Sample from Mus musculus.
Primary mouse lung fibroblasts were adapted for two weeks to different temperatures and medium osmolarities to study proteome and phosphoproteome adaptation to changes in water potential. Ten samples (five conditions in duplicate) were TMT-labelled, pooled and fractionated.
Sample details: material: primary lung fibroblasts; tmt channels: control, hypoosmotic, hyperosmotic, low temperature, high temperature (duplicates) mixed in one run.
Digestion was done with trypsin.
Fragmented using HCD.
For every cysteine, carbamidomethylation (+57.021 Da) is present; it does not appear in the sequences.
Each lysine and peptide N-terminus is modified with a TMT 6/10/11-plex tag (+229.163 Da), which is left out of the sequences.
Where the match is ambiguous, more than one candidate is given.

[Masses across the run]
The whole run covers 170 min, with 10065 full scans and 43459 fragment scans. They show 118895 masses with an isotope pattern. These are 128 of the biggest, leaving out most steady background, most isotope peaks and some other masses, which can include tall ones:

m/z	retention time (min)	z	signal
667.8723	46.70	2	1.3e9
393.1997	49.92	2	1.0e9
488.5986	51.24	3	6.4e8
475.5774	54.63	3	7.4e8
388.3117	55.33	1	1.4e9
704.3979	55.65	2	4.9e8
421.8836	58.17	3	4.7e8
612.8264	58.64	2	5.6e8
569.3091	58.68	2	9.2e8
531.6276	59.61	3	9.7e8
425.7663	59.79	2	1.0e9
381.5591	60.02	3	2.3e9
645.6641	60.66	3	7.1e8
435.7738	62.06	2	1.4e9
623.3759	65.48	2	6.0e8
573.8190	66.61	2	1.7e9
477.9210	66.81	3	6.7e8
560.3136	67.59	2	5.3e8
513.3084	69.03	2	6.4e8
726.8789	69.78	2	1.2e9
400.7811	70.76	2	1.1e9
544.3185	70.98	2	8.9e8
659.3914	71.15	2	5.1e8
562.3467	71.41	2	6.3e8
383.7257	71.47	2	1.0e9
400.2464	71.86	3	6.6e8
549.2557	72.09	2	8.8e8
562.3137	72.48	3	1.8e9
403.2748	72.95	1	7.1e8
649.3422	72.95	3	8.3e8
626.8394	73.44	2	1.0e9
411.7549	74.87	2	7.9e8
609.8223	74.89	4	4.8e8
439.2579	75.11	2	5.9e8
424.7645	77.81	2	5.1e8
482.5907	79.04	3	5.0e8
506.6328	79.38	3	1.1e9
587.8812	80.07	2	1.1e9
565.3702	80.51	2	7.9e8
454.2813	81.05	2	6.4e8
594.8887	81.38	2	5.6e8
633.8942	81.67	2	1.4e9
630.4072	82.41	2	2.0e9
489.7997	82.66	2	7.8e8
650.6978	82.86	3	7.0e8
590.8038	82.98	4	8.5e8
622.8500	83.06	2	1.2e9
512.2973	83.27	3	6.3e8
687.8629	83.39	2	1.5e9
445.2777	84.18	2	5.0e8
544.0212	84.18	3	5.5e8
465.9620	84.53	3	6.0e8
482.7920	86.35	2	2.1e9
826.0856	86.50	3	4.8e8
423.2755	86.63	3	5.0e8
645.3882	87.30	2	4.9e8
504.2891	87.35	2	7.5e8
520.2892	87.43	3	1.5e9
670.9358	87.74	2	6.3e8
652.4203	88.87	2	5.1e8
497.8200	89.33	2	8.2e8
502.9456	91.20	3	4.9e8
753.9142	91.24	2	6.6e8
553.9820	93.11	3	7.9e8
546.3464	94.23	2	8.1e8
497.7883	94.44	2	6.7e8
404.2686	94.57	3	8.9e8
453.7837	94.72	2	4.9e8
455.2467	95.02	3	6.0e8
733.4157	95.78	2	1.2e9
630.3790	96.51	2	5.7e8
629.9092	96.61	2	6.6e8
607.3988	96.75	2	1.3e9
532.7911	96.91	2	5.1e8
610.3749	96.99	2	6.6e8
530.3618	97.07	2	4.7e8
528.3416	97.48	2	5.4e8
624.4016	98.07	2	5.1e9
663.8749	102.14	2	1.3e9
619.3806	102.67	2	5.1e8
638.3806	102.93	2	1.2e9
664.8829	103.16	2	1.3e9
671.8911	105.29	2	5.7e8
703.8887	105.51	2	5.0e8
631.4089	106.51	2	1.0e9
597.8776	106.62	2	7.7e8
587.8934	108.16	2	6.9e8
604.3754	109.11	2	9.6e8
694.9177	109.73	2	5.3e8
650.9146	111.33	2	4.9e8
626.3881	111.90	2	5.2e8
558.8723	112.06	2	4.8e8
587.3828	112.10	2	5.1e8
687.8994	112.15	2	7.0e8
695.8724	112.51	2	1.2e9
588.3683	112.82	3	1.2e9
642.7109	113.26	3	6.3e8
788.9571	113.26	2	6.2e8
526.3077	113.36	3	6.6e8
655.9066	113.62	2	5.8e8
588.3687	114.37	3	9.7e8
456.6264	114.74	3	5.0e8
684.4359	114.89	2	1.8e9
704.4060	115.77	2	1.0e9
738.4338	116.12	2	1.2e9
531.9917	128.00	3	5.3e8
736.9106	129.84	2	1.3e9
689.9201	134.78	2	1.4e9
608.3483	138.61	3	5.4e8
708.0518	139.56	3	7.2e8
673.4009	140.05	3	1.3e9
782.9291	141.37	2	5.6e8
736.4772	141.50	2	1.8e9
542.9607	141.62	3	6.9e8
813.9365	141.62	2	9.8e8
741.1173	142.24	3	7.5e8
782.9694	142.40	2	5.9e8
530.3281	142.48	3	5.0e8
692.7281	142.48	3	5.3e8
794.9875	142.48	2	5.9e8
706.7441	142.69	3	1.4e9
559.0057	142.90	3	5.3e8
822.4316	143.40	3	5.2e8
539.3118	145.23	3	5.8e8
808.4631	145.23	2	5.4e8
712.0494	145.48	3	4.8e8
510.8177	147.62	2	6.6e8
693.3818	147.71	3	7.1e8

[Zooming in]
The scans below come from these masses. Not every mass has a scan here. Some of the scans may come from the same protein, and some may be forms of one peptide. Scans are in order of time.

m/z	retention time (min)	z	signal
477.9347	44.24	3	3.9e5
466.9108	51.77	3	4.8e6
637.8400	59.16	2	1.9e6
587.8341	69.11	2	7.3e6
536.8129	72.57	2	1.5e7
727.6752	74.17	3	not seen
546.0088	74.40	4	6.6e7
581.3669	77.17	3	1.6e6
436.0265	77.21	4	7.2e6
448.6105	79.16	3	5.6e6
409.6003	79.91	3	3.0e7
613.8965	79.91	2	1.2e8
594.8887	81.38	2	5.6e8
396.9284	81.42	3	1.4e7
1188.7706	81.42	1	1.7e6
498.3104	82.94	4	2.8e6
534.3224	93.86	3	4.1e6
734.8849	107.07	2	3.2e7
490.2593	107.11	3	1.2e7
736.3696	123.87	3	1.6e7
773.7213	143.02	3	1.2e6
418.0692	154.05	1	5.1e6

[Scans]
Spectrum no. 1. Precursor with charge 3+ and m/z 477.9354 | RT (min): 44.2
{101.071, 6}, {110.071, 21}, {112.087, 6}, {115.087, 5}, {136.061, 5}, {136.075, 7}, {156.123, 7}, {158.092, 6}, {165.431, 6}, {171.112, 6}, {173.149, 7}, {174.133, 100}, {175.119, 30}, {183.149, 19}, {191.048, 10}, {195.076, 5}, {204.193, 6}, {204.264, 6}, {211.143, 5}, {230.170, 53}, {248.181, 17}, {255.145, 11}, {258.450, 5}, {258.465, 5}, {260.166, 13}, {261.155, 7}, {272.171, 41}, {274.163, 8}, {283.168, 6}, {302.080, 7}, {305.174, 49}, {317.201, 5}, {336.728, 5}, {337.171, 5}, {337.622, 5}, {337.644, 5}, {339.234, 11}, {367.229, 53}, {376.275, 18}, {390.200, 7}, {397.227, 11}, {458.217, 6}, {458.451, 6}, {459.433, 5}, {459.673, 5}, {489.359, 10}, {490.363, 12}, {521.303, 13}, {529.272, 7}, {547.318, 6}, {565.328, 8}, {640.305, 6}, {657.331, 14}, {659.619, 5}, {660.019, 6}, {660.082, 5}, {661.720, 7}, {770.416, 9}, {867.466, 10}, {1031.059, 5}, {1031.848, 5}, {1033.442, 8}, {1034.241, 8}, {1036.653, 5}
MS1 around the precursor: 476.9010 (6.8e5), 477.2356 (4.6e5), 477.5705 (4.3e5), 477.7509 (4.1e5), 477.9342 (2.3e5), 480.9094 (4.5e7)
Identified fragments:
ion	m/z
y1 +R	175.119
y2 +P	272.171
y4 +QE	529.272
y5 +Q	657.331
y6 +L	770.416
y7 +P	867.466
b1 +H	367.229
b3 +PT	565.328
b3++	283.168
y1-NH3	158.092
y2-NH3	255.145
y5-NH3	640.305
b3-H2O	547.318
b3-H2O++	274.163
a1	339.234
Q immonium	101.071
H immonium	110.071
R-NH3 immonium	112.087
intact tag	230.170
Top hit: HPTPLQQEPR - 0.99
From: Son of sevenless homolog 1 (Sos1, Q62245)

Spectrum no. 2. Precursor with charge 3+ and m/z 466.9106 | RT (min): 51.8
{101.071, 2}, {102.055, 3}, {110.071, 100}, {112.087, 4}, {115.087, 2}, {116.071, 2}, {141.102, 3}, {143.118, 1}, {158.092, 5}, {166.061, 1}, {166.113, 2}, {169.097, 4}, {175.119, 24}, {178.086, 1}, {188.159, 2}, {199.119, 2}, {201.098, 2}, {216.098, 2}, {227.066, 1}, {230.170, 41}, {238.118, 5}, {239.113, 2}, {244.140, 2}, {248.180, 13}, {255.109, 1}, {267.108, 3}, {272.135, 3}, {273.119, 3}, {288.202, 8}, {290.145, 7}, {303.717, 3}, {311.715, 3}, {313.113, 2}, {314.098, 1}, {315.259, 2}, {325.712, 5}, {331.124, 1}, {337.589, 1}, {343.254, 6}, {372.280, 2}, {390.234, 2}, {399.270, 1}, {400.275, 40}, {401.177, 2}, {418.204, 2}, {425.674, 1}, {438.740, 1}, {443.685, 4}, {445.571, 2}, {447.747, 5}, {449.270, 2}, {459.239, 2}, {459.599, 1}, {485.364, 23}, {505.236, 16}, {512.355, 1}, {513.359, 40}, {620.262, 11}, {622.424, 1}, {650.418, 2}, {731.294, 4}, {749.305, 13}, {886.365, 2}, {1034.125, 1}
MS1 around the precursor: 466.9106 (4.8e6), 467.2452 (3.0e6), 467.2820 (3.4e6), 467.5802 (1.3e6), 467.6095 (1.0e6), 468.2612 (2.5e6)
Identified fragments:
ion	m/z
y1 +R	175.119
y2 +N[Deamidated]	290.145
y3 +Q	418.204
y4 +S	505.236
y5 +D	620.262
y6 +E	749.305
y7 +H	886.365
y7++	443.685
b1 +L	343.254
b2 +G	400.275
b3 +I	513.359
b4 +H	650.418
b4++	325.712
b5++ +E	390.234
b6++ +D	447.747
y1-NH3	158.092
y2-H2O	272.135
y2-NH3	273.119
y3-NH3	401.177
y6-H2O	731.294
b6-H2O++	438.740
a1	315.259
a2	372.280
a3	485.364
a4	622.424
internal SQ	216.098
internal HE-CO	239.113
internal HE	267.108
internal DSQ-H2O	313.113
internal DSQ	331.124
Q immonium	101.071
E immonium	102.055
H immonium	110.071
R-NH3 immonium	112.087
intact tag	230.170
Top hit: LGIHEDSQN[Deamidated]R - 0.99
From: Heat shock protein HSP 90-alpha (Hsp90aa1, P07901)

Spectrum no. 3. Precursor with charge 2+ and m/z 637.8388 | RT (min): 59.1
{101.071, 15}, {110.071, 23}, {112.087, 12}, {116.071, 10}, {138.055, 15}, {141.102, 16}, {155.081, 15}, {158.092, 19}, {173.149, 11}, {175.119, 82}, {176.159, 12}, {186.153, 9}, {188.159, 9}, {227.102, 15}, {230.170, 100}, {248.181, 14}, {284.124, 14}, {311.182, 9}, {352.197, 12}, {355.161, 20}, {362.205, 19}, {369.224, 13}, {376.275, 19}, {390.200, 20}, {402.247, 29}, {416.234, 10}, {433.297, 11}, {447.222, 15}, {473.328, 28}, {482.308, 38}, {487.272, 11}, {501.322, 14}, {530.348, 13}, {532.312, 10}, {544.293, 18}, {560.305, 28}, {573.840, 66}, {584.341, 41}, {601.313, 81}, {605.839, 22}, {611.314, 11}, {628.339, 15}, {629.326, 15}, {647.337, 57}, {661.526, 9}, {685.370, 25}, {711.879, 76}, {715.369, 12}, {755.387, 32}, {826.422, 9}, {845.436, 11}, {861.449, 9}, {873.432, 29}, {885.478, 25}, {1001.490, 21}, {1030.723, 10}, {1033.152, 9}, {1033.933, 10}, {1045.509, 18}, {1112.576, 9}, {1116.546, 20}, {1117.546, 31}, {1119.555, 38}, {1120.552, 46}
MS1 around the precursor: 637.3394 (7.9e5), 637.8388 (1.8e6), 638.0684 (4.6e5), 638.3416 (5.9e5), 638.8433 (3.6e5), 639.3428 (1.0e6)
Identified fragments:
ion	m/z
y1 +R	175.119
y3 +QV	402.247
y5 +PE	628.339
y6 +S	715.369
y8 +GL	885.478
b1 +C	390.200
b2 +G	447.222
b3 +L	560.305
b4 +S	647.337
b6 +PE	873.432
b7 +Q	1001.490
y1-NH3	158.092
y5-NH3	611.314
a1	362.205
a3	532.312
a6	845.436
prec-NH3++	629.326
internal PEQ	355.161
Q immonium	101.071
R-NH3 immonium	112.087
intact tag	230.170
Top hit: CGLSPEQVR - 0.99
From: Aldehyde oxidase 1 (Aox1, O54754)

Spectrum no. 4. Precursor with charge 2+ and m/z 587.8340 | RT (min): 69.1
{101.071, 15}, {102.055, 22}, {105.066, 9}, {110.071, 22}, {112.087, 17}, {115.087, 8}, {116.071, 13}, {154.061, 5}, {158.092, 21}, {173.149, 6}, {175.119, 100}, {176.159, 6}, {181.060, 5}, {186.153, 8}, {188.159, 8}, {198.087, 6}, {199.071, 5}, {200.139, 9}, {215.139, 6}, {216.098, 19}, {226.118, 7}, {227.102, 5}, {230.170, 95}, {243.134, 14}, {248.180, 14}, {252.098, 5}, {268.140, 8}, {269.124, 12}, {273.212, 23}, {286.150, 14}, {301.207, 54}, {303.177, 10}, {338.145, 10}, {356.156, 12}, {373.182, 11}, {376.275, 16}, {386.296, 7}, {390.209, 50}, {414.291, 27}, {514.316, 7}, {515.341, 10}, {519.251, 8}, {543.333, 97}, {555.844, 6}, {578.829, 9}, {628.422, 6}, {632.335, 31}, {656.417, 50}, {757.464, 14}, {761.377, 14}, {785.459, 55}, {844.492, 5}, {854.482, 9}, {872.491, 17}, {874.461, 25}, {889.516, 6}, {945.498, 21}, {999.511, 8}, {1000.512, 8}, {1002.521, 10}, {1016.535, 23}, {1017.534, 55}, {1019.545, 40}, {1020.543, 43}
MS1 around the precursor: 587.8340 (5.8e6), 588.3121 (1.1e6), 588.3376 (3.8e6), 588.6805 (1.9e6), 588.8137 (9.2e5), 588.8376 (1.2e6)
Identified fragments:
ion	m/z
y1 +R	175.119
y2 +Q	303.177
y3 +S	390.209
y4 +E	519.251
y5 +L	632.335
y6 +E	761.377
y7 +L	874.461
b1 +A	301.207
b2 +L	414.291
b3 +E	543.333
b4 +L	656.417
b5 +E	785.459
b6 +S	872.491
y1-NH3	158.092
y2-NH3	286.150
y3-NH3	373.182
b6-H2O	854.482
a1	273.212
a2	386.296
a3	515.341
a4	628.422
a5	757.464
a6	844.492
prec-H2O++	578.829
internal SQ-H2O	198.087
internal LE-CO	215.139
internal SQ	216.098
internal LE	243.134
Q immonium	101.071
E immonium	102.055
R-NH3 immonium	112.087
intact tag	230.170
Top hit: ALELESQR - 0.99
From: Tumor necrosis factor alpha-induced protein 2 (Tnfaip2, Q61333)

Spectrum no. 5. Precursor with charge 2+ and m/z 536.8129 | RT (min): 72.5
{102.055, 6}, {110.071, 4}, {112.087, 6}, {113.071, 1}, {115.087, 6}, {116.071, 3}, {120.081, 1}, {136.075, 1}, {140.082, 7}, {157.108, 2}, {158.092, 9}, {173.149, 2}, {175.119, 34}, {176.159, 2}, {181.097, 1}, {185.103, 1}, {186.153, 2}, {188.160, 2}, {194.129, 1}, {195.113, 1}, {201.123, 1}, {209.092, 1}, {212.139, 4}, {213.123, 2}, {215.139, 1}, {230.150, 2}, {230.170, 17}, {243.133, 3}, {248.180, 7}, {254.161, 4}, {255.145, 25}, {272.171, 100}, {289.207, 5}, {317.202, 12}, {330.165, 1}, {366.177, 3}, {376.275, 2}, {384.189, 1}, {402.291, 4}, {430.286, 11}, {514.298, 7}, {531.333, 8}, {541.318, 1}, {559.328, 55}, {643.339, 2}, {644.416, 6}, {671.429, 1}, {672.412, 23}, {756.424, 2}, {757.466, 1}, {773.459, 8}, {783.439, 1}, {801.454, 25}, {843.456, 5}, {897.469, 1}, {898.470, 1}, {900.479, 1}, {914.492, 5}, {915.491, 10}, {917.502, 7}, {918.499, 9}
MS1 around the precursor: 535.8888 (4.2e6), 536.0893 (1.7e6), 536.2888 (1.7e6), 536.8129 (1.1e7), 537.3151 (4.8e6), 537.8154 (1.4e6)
Identified fragments:
ion	m/z
y1 +R	175.119
y2 +P	272.171
y4 +IE	514.298
y5 +E	643.339
y6 +L	756.424
b1 +S	317.202
b2 +L	430.286
b3 +E	559.328
b4 +I	672.412
b5 +E	801.454
y1-H2O	157.108
y1-NH3	158.092
y2-H2O	254.161
y2-NH3	255.145
y3-NH3	384.189
b3-H2O	541.318
b5-H2O	783.439
a1	289.207
a2	402.291
a3	531.333
a4	644.416
a5	773.459
internal LE-CO	215.139
internal LE	243.133
E immonium	102.055
R-NH3 immonium	112.087
intact tag	230.170
Top hit: SLEIEPR - 0.85; SLELEPR - 0.10
From: Son of sevenless homolog 1 (Sos1, Q62245) (or a close relative)

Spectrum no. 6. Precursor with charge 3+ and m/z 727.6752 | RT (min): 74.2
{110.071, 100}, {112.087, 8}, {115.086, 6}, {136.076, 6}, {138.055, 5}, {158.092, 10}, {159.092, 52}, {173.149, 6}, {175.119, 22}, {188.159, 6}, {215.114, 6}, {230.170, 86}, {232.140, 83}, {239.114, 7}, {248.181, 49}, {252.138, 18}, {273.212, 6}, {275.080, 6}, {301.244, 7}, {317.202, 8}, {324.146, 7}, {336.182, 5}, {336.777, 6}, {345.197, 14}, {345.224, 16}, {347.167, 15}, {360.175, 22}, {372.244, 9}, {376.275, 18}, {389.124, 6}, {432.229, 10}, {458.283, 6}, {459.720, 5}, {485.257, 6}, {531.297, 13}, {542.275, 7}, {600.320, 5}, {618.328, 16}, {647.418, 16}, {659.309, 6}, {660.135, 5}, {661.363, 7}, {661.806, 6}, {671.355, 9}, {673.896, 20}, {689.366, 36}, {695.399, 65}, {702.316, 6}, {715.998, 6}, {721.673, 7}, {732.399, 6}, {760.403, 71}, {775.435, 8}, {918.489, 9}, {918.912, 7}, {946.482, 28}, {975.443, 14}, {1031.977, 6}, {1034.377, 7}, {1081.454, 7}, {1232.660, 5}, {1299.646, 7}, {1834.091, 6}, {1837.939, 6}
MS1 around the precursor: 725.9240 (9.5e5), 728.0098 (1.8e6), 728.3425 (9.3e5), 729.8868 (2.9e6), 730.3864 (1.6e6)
Identified fragments:
ion	m/z
y1 +R	175.119
y2 +G	232.140
y3 +D	347.167
y4++ +R	252.138
y6++ +TD	360.175
y16++	918.912
b1 +D	345.197
b2 +S	432.229
b3 +V	531.297
b4 +S	618.328
b5 +A	689.366
b6 +A	760.403
b7 +W	946.482
b8++ +H	542.275
b15++	975.443
y1-NH3	158.092
y2-NH3	215.114
y4-H2O	485.257
y6-NH3	702.316
y9-NH3	1081.454
b4-H2O	600.320
b5-H2O	671.355
a1	317.202
a7	918.489
prec-H2O+++	721.673
internal HT	239.114
internal WH	324.146
H immonium	110.071
R-NH3 immonium	112.087
Y immonium	136.076
W immonium	159.092
intact tag	230.170
Top hit: DSVSAAWHTYDTDRDGR - 0.99
From: Reticulocalbin-3 (Rcn3, Q8BH97)

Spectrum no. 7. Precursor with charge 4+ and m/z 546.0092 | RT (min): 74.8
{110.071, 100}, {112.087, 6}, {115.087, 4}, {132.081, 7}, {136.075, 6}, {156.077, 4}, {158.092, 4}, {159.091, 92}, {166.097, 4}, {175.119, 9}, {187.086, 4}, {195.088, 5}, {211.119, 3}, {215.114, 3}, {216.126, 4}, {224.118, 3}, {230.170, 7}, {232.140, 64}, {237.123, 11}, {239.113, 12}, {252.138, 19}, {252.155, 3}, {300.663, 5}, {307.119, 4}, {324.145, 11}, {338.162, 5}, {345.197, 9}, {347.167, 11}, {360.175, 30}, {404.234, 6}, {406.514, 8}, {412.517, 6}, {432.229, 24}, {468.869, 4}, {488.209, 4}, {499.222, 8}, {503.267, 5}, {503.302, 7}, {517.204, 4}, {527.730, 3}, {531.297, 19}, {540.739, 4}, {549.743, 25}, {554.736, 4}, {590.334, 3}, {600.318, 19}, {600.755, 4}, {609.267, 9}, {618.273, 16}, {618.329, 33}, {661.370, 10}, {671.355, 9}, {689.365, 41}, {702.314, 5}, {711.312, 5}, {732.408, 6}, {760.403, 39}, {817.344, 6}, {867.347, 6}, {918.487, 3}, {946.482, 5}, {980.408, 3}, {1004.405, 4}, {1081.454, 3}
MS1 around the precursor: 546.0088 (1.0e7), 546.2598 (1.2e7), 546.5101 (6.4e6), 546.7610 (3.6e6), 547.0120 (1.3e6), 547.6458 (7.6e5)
The same neutral mass as scan 6, in a different charge state. Shared peaks include scan 6's b5, b6, b7, y1, y2, y3, y4++ and y6++.
Identified fragments:
ion	m/z
y1 +R	175.119
y2 +G	232.140
y3 +D	347.167
y4 +R	503.267
y4++	252.138
y6++ +TD	360.175
y8++ +YD	499.222
y9++ +T	549.743
y10++ +H	618.273
y10+++	412.517
y11++ +W	711.312
b1 +D	345.197
b2 +S	432.229
b3 +V	531.297
b4 +S	618.329
b5 +A	689.365
b6 +A	760.403
b7 +W	946.482
y1-NH3	158.092
y2-NH3	215.114
y6-NH3	702.314
y7-NH3	817.344
y8-NH3	980.408
y9-NH3	1081.454
y9-H2O++	540.739
y10-H2O++	609.267
b4-H2O	600.318
b5-H2O	671.355
a2	404.234
a3	503.302
a4	590.334
a5	661.370
a6	732.408
a7	918.487
internal HT-CO	211.119
internal HT	239.113
internal WH	324.145
internal DTDR	488.209
internal HTYD	517.204
H immonium	110.071
R-NH3 immonium	112.087
Y immonium	136.075
W immonium	159.091
intact tag	230.170
Top hit: DSVSAAWHTYDTDRDGR - 0.99
From: Reticulocalbin-3 (Rcn3, Q8BH97)

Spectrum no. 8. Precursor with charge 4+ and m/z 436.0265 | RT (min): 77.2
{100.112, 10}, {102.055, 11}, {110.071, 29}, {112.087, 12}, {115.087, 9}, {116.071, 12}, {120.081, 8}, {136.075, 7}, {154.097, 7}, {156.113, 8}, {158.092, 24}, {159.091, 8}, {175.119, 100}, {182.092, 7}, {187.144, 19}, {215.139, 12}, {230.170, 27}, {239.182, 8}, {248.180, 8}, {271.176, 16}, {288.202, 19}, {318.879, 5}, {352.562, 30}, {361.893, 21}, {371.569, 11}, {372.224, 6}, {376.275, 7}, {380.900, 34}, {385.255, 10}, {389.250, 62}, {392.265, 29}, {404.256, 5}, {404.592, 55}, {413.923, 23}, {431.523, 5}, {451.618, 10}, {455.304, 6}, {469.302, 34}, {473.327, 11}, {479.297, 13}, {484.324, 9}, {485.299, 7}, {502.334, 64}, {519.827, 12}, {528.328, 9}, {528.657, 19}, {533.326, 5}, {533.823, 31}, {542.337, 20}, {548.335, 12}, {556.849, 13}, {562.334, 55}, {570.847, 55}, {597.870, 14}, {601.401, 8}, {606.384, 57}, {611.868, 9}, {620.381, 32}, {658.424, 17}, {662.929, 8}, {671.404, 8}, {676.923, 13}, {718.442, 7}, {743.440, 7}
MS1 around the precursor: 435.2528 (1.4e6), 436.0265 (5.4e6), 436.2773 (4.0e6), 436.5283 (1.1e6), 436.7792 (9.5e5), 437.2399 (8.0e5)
Identified fragments:
ion	m/z
y1 +R	175.119
y2 +L	288.202
y3 +T	389.250
y4 +L	502.334
y5 +V	601.401
y6 +G	658.424
b5+++	318.879
b6++ +E	542.337
b6+++	361.893
b7++ +G	570.847
b7+++	380.900
b8++ +V	620.381
b8+++	413.923
b9++ +L	676.923
b9+++	451.618
b10+++ +T	485.299
y1-NH3	158.092
y2-NH3	271.176
y3-NH3	372.224
y4-H2O	484.324
b3-NH3++	392.265
b5-NH3++	469.302
b6-H2O++	533.326
b6-NH3++	533.823
b7-NH3++	562.334
b8-NH3++	611.868
b10-H2O++	718.442
prec-H2O++++	431.523
internal LT-CO	187.144
internal LT	215.139
E immonium	102.055
R-NH3 immonium	112.087
intact tag	230.170
Top hit: RKGPGEGVLTLR - 0.99
From: Epidermal growth factor receptor kinase substrate 8 (Eps8, Q08509)

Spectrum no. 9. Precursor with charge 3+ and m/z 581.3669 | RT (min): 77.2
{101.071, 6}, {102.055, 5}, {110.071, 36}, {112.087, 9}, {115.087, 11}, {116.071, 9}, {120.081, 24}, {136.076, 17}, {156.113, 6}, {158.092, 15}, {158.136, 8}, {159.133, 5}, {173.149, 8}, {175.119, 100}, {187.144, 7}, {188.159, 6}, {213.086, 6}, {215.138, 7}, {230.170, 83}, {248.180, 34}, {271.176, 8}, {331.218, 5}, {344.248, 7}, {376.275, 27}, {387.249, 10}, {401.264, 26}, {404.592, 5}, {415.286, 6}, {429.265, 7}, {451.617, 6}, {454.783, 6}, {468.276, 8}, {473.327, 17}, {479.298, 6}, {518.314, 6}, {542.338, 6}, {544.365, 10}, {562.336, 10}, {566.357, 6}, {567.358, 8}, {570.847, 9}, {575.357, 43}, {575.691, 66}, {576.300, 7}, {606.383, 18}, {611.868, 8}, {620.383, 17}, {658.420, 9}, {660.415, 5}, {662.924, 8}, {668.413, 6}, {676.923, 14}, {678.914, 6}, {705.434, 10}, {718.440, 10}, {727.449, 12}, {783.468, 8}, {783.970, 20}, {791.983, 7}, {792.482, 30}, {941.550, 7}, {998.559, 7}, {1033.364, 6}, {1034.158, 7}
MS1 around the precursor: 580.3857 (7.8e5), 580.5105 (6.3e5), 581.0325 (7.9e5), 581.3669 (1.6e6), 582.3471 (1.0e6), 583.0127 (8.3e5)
Identified fragments:
ion	m/z
y1 +R	175.119
y6	658.420
y9 +PGE	941.550
y10 +G	998.559
b6++	542.338
b7++ +G	570.847
b8++ +V	620.383
b9++ +L	676.923
b10++ +T	727.449
y1-NH3	158.092
y2-NH3	271.176
b7-NH3++	562.336
b8-NH3++	611.868
b9-NH3++	668.413
b10-H2O++	718.440
prec-NH3+++	575.357
E immonium	102.055
R-NH3 immonium	112.087
intact tag	230.170
prec-NH3+++ 13C	575.691
Top hit: RKGPGEGVLTLR picked at isotope +1 - 0.99
From: Epidermal growth factor receptor kinase substrate 8 (Eps8, Q08509)

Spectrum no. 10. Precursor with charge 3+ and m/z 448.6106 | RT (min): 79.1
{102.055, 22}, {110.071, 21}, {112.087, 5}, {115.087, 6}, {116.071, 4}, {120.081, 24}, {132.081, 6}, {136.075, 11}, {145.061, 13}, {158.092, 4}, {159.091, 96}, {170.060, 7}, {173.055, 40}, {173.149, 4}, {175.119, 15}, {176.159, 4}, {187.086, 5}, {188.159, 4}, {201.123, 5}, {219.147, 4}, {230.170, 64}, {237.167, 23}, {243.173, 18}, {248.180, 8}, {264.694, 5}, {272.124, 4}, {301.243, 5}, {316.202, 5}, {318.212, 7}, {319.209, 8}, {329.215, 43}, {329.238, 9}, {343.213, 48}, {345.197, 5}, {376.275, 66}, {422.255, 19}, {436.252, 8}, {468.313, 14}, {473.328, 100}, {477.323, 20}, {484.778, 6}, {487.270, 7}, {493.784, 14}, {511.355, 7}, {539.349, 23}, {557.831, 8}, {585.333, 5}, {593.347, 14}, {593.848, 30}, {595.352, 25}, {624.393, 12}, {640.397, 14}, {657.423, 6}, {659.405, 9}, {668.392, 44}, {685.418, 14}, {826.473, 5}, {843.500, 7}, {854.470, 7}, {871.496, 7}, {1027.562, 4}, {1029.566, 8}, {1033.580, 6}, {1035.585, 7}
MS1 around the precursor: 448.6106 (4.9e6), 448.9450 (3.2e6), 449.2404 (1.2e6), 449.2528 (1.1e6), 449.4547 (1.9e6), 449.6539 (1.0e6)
Identified fragments:
ion	m/z
y1 +K	376.275
y2 +P	473.328
y2++	237.167
y3 +W	659.405
b1 +V	329.238
b2++ +R	243.173
b4 +AE	685.418
b4++	343.213
b5 +W	871.496
b5++	436.252
b6++ +P	484.778
b2-NH3	468.313
b3-NH3	539.349
b4-NH3	668.392
b5-NH3	854.470
a1	301.243
a4	657.423
a5	843.500
E immonium	102.055
R-NH3 immonium	112.087
W immonium	159.091
intact tag	230.170
Top hit: VRAEWPK - 0.99
From: Epidermal growth factor receptor kinase substrate 8 (Eps8, Q08509)

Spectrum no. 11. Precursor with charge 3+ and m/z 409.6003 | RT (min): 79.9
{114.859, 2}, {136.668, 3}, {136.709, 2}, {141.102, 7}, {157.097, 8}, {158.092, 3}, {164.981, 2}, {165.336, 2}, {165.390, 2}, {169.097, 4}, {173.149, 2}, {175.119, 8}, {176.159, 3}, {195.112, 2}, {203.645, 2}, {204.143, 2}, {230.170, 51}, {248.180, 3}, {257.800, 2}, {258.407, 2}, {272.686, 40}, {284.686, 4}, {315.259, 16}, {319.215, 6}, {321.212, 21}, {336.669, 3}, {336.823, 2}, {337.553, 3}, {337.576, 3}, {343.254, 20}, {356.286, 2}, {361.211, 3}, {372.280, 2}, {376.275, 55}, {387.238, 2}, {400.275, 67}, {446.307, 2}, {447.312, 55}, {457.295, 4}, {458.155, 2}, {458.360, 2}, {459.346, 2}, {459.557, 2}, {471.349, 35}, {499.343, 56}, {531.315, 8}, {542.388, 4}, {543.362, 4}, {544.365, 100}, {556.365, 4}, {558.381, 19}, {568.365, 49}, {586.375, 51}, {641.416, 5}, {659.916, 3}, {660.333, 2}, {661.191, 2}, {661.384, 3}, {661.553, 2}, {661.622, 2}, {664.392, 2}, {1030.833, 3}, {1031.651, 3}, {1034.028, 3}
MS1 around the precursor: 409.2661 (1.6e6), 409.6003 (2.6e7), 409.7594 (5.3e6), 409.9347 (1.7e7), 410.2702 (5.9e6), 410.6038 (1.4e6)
Identified fragments:
ion	m/z
y1 +K	376.275
y2 +A	447.312
y3 +P	544.365
y3++	272.686
y4 +P	641.416
y4++	321.212
b1 +I	343.254
b2 +G	400.275
b3 +V	499.343
b4 +S	586.375
b4-H2O	568.365
a1	315.259
a2	372.280
a3	471.349
a4	558.381
internal PA-CO	141.102
internal GV	157.097
internal PA	169.097
internal PP	195.112
intact tag	230.170
Top hit: IGVSPPAK - 0.99
From: Serine protease 23 (Prss23, Q9D6X6)

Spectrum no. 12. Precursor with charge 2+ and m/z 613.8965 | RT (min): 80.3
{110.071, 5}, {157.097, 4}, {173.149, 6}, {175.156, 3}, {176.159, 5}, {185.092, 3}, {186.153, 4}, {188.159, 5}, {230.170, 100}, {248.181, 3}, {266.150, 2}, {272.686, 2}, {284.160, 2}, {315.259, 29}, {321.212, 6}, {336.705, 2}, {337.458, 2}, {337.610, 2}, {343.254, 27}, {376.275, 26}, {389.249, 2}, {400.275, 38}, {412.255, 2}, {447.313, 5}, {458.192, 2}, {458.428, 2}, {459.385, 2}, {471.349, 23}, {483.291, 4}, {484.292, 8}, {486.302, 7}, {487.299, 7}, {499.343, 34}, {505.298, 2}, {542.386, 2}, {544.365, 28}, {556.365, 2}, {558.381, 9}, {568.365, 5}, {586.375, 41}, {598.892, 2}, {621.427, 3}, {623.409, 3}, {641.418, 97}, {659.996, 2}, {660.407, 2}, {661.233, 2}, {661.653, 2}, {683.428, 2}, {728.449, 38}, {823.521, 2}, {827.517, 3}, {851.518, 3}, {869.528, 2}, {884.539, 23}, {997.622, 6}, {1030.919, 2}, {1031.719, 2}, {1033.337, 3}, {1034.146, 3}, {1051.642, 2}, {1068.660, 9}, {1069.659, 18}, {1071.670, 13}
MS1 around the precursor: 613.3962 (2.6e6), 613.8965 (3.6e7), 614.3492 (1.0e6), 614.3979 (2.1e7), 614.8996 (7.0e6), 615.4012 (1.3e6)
The same neutral mass as scan 11, at another charge and at about the same time. The peaks in common include that scan's b2, b3, b4, y1, y2, y3, y4 and y4++.
Identified fragments:
ion	m/z
y1 +K	376.275
y2 +A	447.313
y3 +P	544.365
y4 +P	641.418
y4++	321.212
y5 +S	728.449
y6 +V	827.517
y7 +G	884.539
b1 +I	343.254
b2 +G	400.275
b3 +V	499.343
b4 +S	586.375
b5 +P	683.428
b7 +PA	851.518
y4-H2O	623.409
b4-H2O	568.365
a1	315.259
a3	471.349
a4	558.381
a7	823.521
internal GV	157.097
internal SP	185.092
internal PPA	266.150
internal VSP	284.160
intact tag	230.170
Top hit: IGVSPPAK - 0.99
From: Serine protease 23 (Prss23, Q9D6X6)

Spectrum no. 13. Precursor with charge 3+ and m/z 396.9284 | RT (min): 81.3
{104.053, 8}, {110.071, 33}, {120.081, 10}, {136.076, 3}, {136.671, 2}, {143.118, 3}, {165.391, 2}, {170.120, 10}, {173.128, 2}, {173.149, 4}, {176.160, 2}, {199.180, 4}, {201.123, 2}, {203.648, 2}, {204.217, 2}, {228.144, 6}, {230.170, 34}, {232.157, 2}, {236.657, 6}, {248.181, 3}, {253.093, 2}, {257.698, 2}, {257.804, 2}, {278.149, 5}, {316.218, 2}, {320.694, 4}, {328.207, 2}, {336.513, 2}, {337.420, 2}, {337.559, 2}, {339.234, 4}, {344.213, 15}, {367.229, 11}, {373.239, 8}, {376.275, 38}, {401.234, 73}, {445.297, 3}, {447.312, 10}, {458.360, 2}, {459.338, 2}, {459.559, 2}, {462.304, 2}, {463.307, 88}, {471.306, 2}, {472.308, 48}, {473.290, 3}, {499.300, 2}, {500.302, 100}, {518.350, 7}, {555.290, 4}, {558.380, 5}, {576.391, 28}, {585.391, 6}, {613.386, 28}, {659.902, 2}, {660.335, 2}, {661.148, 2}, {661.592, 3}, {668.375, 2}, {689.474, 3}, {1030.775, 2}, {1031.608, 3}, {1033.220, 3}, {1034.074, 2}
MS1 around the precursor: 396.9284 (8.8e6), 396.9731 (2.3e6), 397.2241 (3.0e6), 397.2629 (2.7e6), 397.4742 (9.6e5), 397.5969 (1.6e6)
Identified fragments:
ion	m/z
y1 +K	376.275
y2 +S	463.307
y2++	232.157
y3 +L	576.391
y4 +I	689.474
b1 +N	344.213
b2 +G	401.234
b3 +V	500.302
b4 +I	613.386
y2-H2O	445.297
y3-H2O	558.380
a1	316.218
a2	373.239
a3	472.308
a4	585.391
internal LS-CO	173.128
internal LS	201.123
intact tag	230.170
Top hit: NGVILSK - 0.99
From: Transgelin (Tagln, P37804)

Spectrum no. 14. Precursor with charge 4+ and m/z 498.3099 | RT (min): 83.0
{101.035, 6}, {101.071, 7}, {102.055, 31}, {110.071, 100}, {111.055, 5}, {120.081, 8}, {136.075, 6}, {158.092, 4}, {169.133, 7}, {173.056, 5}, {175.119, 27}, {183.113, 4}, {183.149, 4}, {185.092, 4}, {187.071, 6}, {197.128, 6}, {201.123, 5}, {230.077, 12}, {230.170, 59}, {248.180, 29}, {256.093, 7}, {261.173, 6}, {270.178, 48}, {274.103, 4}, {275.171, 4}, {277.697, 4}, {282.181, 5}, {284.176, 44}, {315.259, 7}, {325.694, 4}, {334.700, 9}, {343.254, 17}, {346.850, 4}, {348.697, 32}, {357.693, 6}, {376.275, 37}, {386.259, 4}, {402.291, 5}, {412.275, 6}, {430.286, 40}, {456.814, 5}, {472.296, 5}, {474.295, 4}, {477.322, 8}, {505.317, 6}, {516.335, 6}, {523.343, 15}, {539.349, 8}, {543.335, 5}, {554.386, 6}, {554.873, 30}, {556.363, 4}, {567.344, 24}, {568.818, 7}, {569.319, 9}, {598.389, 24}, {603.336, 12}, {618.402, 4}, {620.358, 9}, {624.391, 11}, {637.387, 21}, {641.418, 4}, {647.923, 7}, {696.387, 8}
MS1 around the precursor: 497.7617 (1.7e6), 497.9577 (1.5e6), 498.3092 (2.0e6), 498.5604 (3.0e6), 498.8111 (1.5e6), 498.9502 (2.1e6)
Identified fragments:
ion	m/z
y1 +R	175.119
y6++	456.814
y8++ +PV	554.873
y9++ +S	598.389
y10++ +V	647.923
b1 +I	343.254
b2 +S	430.286
b3 +H	567.344
b3++	284.176
b4 +E	696.387
b4++	348.697
y1-NH3	158.092
b2-H2O	412.275
b3-H2O++	275.171
a1	315.259
a2	402.291
a3	539.349
internal PV-CO	169.133
internal SP	185.092
internal PV	197.128
internal PIA	282.181
internal PVK	554.386
internal SPVK	641.418
E immonium	102.055
H immonium	110.071
intact tag	230.170
Top hit: ISHEVSPVKPIAVR - 0.99
From: DISP complex protein LRCH3 (Lrch3, Q8BVU0)

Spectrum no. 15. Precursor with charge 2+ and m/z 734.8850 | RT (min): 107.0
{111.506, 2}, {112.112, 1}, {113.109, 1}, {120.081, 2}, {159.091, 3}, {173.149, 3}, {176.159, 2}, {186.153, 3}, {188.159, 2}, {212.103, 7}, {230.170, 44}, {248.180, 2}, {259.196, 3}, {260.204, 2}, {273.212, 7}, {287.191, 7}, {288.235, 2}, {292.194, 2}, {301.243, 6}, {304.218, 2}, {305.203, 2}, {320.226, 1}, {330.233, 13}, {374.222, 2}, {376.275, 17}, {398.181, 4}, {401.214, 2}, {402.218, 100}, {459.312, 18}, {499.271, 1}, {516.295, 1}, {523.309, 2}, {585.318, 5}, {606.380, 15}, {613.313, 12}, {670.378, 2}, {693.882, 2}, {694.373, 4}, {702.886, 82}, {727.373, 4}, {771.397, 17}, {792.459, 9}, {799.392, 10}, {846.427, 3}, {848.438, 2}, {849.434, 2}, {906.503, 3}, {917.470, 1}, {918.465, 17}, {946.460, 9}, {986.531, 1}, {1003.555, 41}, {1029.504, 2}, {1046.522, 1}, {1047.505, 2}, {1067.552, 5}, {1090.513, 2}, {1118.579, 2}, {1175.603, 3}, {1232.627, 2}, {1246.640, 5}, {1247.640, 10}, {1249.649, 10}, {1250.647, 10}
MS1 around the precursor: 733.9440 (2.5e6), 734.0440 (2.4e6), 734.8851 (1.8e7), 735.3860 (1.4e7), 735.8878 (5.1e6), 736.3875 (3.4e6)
Identified fragments:
ion	m/z
y1 +K	376.275
y2 +M[Oxidation]	523.309
y3 +F	670.378
y6 +PNW	1067.552
b1 +G	287.191
b2 +D	402.218
b3 +P	499.271
b4 +N	613.313
b5 +W	799.392
b6 +F	946.460
y2-CH4SO	459.312
y3-CH4SO	606.380
y4-CH4SO	792.459
y5-CH4SO	906.503
y6-CH4SO	1003.555
y7-CH4SO	1118.579
a1	259.196
a2	374.222
a4	585.318
a5	771.397
a6	918.465
prec-CH4SO++	702.886
internal PNW	398.181
F immonium	120.081
W immonium	159.091
intact tag	230.170
Top hit: GDPNWFM[Oxidation]K - 0.99
From: Transgelin (Tagln, P37804)

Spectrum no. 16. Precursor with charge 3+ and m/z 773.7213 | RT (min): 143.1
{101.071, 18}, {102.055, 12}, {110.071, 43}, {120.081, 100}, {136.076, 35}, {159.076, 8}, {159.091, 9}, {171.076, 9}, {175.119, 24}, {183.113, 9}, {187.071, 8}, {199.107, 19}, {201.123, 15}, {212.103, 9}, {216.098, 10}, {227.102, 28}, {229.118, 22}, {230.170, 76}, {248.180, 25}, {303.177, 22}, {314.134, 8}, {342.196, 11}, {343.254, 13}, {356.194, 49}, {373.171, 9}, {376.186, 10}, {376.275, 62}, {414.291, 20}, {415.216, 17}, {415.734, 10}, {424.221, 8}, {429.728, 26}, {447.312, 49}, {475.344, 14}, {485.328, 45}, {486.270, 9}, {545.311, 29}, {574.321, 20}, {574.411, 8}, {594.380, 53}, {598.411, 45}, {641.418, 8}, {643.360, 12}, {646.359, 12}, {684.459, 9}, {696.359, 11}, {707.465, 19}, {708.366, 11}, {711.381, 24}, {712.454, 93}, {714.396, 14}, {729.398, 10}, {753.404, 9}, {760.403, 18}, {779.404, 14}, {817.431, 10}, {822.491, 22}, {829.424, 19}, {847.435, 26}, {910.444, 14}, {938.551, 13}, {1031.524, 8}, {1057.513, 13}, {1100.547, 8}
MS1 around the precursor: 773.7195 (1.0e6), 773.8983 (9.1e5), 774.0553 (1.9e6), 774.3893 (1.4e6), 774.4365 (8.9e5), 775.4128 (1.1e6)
Identified fragments:
ion	m/z
y1 +R	175.119
y2 +Q	303.177
y5 +YIE	708.366
y6 +A	779.404
y7 +M	910.444
y8 +F	1057.513
b3 +SLD	545.311
b4 +T	646.359
b5 +N	760.403
b6 +S	847.435
b6-H2O	829.424
Q immonium	101.071
E immonium	102.055
F immonium	120.081
Y immonium	136.076
intact tag	230.170
Top hit: SLDTNSLSSQFMAYIEQR - 0.98
From: DISP complex protein LRCH3 (Lrch3, Q8BVU0)

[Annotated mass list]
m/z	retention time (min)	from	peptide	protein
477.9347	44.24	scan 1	HPTPLQQEPR	Sos1
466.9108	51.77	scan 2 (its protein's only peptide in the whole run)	LGIHEDSQN[Deamidated]R	Hsp90aa1 (rests on one peptide)
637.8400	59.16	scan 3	CGLSPEQVR	Aox1
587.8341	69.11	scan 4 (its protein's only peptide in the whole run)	ALELESQR	Tnfaip2 (rests on one peptide)
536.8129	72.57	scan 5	SLEIEPR	Sos1 (or a close relative)
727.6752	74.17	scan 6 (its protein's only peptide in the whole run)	DSVSAAWHTYDTDRDGR	Rcn3 (rests on one peptide)
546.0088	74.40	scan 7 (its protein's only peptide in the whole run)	DSVSAAWHTYDTDRDGR	Rcn3 (rests on one peptide)
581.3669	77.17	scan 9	RKGPGEGVLTLR picked at isotope +1	Eps8
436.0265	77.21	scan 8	RKGPGEGVLTLR	Eps8
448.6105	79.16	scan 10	VRAEWPK	Eps8
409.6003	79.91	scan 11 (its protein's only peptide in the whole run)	IGVSPPAK	Prss23 (rests on one peptide)
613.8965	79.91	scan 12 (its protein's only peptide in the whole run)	IGVSPPAK	Prss23 (rests on one peptide)
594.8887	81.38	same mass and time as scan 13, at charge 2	NGVILSK	Tagln
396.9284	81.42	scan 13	NGVILSK	Tagln
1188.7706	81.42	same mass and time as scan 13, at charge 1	NGVILSK	Tagln
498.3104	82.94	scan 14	ISHEVSPVKPIAVR	Lrch3
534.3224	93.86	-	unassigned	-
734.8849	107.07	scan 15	GDPNWFM[Oxidation]K	Tagln
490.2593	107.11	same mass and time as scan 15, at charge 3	GDPNWFM[Oxidation]K	Tagln
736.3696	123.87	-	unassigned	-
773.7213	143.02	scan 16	SLDTNSLSSQFMAYIEQR	Lrch3
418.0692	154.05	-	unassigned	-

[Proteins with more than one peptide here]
- Scans 1 and 5: 2 peptides of Son of sevenless homolog 1 (Sos1, Q62245). These scans cover residues 1013-1019 and 1052-1061 of its 1319 residues. 1 of the peptides could also come from a close relative.
- Scans 8, 9 and 10: 2 peptides of Epidermal growth factor receptor kinase substrate 8 (Eps8, Q08509). These scans cover residues 308-319 and 416-422 of its 821 residues.
- Scans 13 and 15: 2 peptides of Transgelin (Tagln, P37804). These scans cover residues 58-64 and 147-154 of its 201 residues.
- Scans 14 and 16: 2 peptides of DISP complex protein LRCH3 (Lrch3, Q8BVU0). These scans cover residues 395-412 and 414-427 of its 778 residues.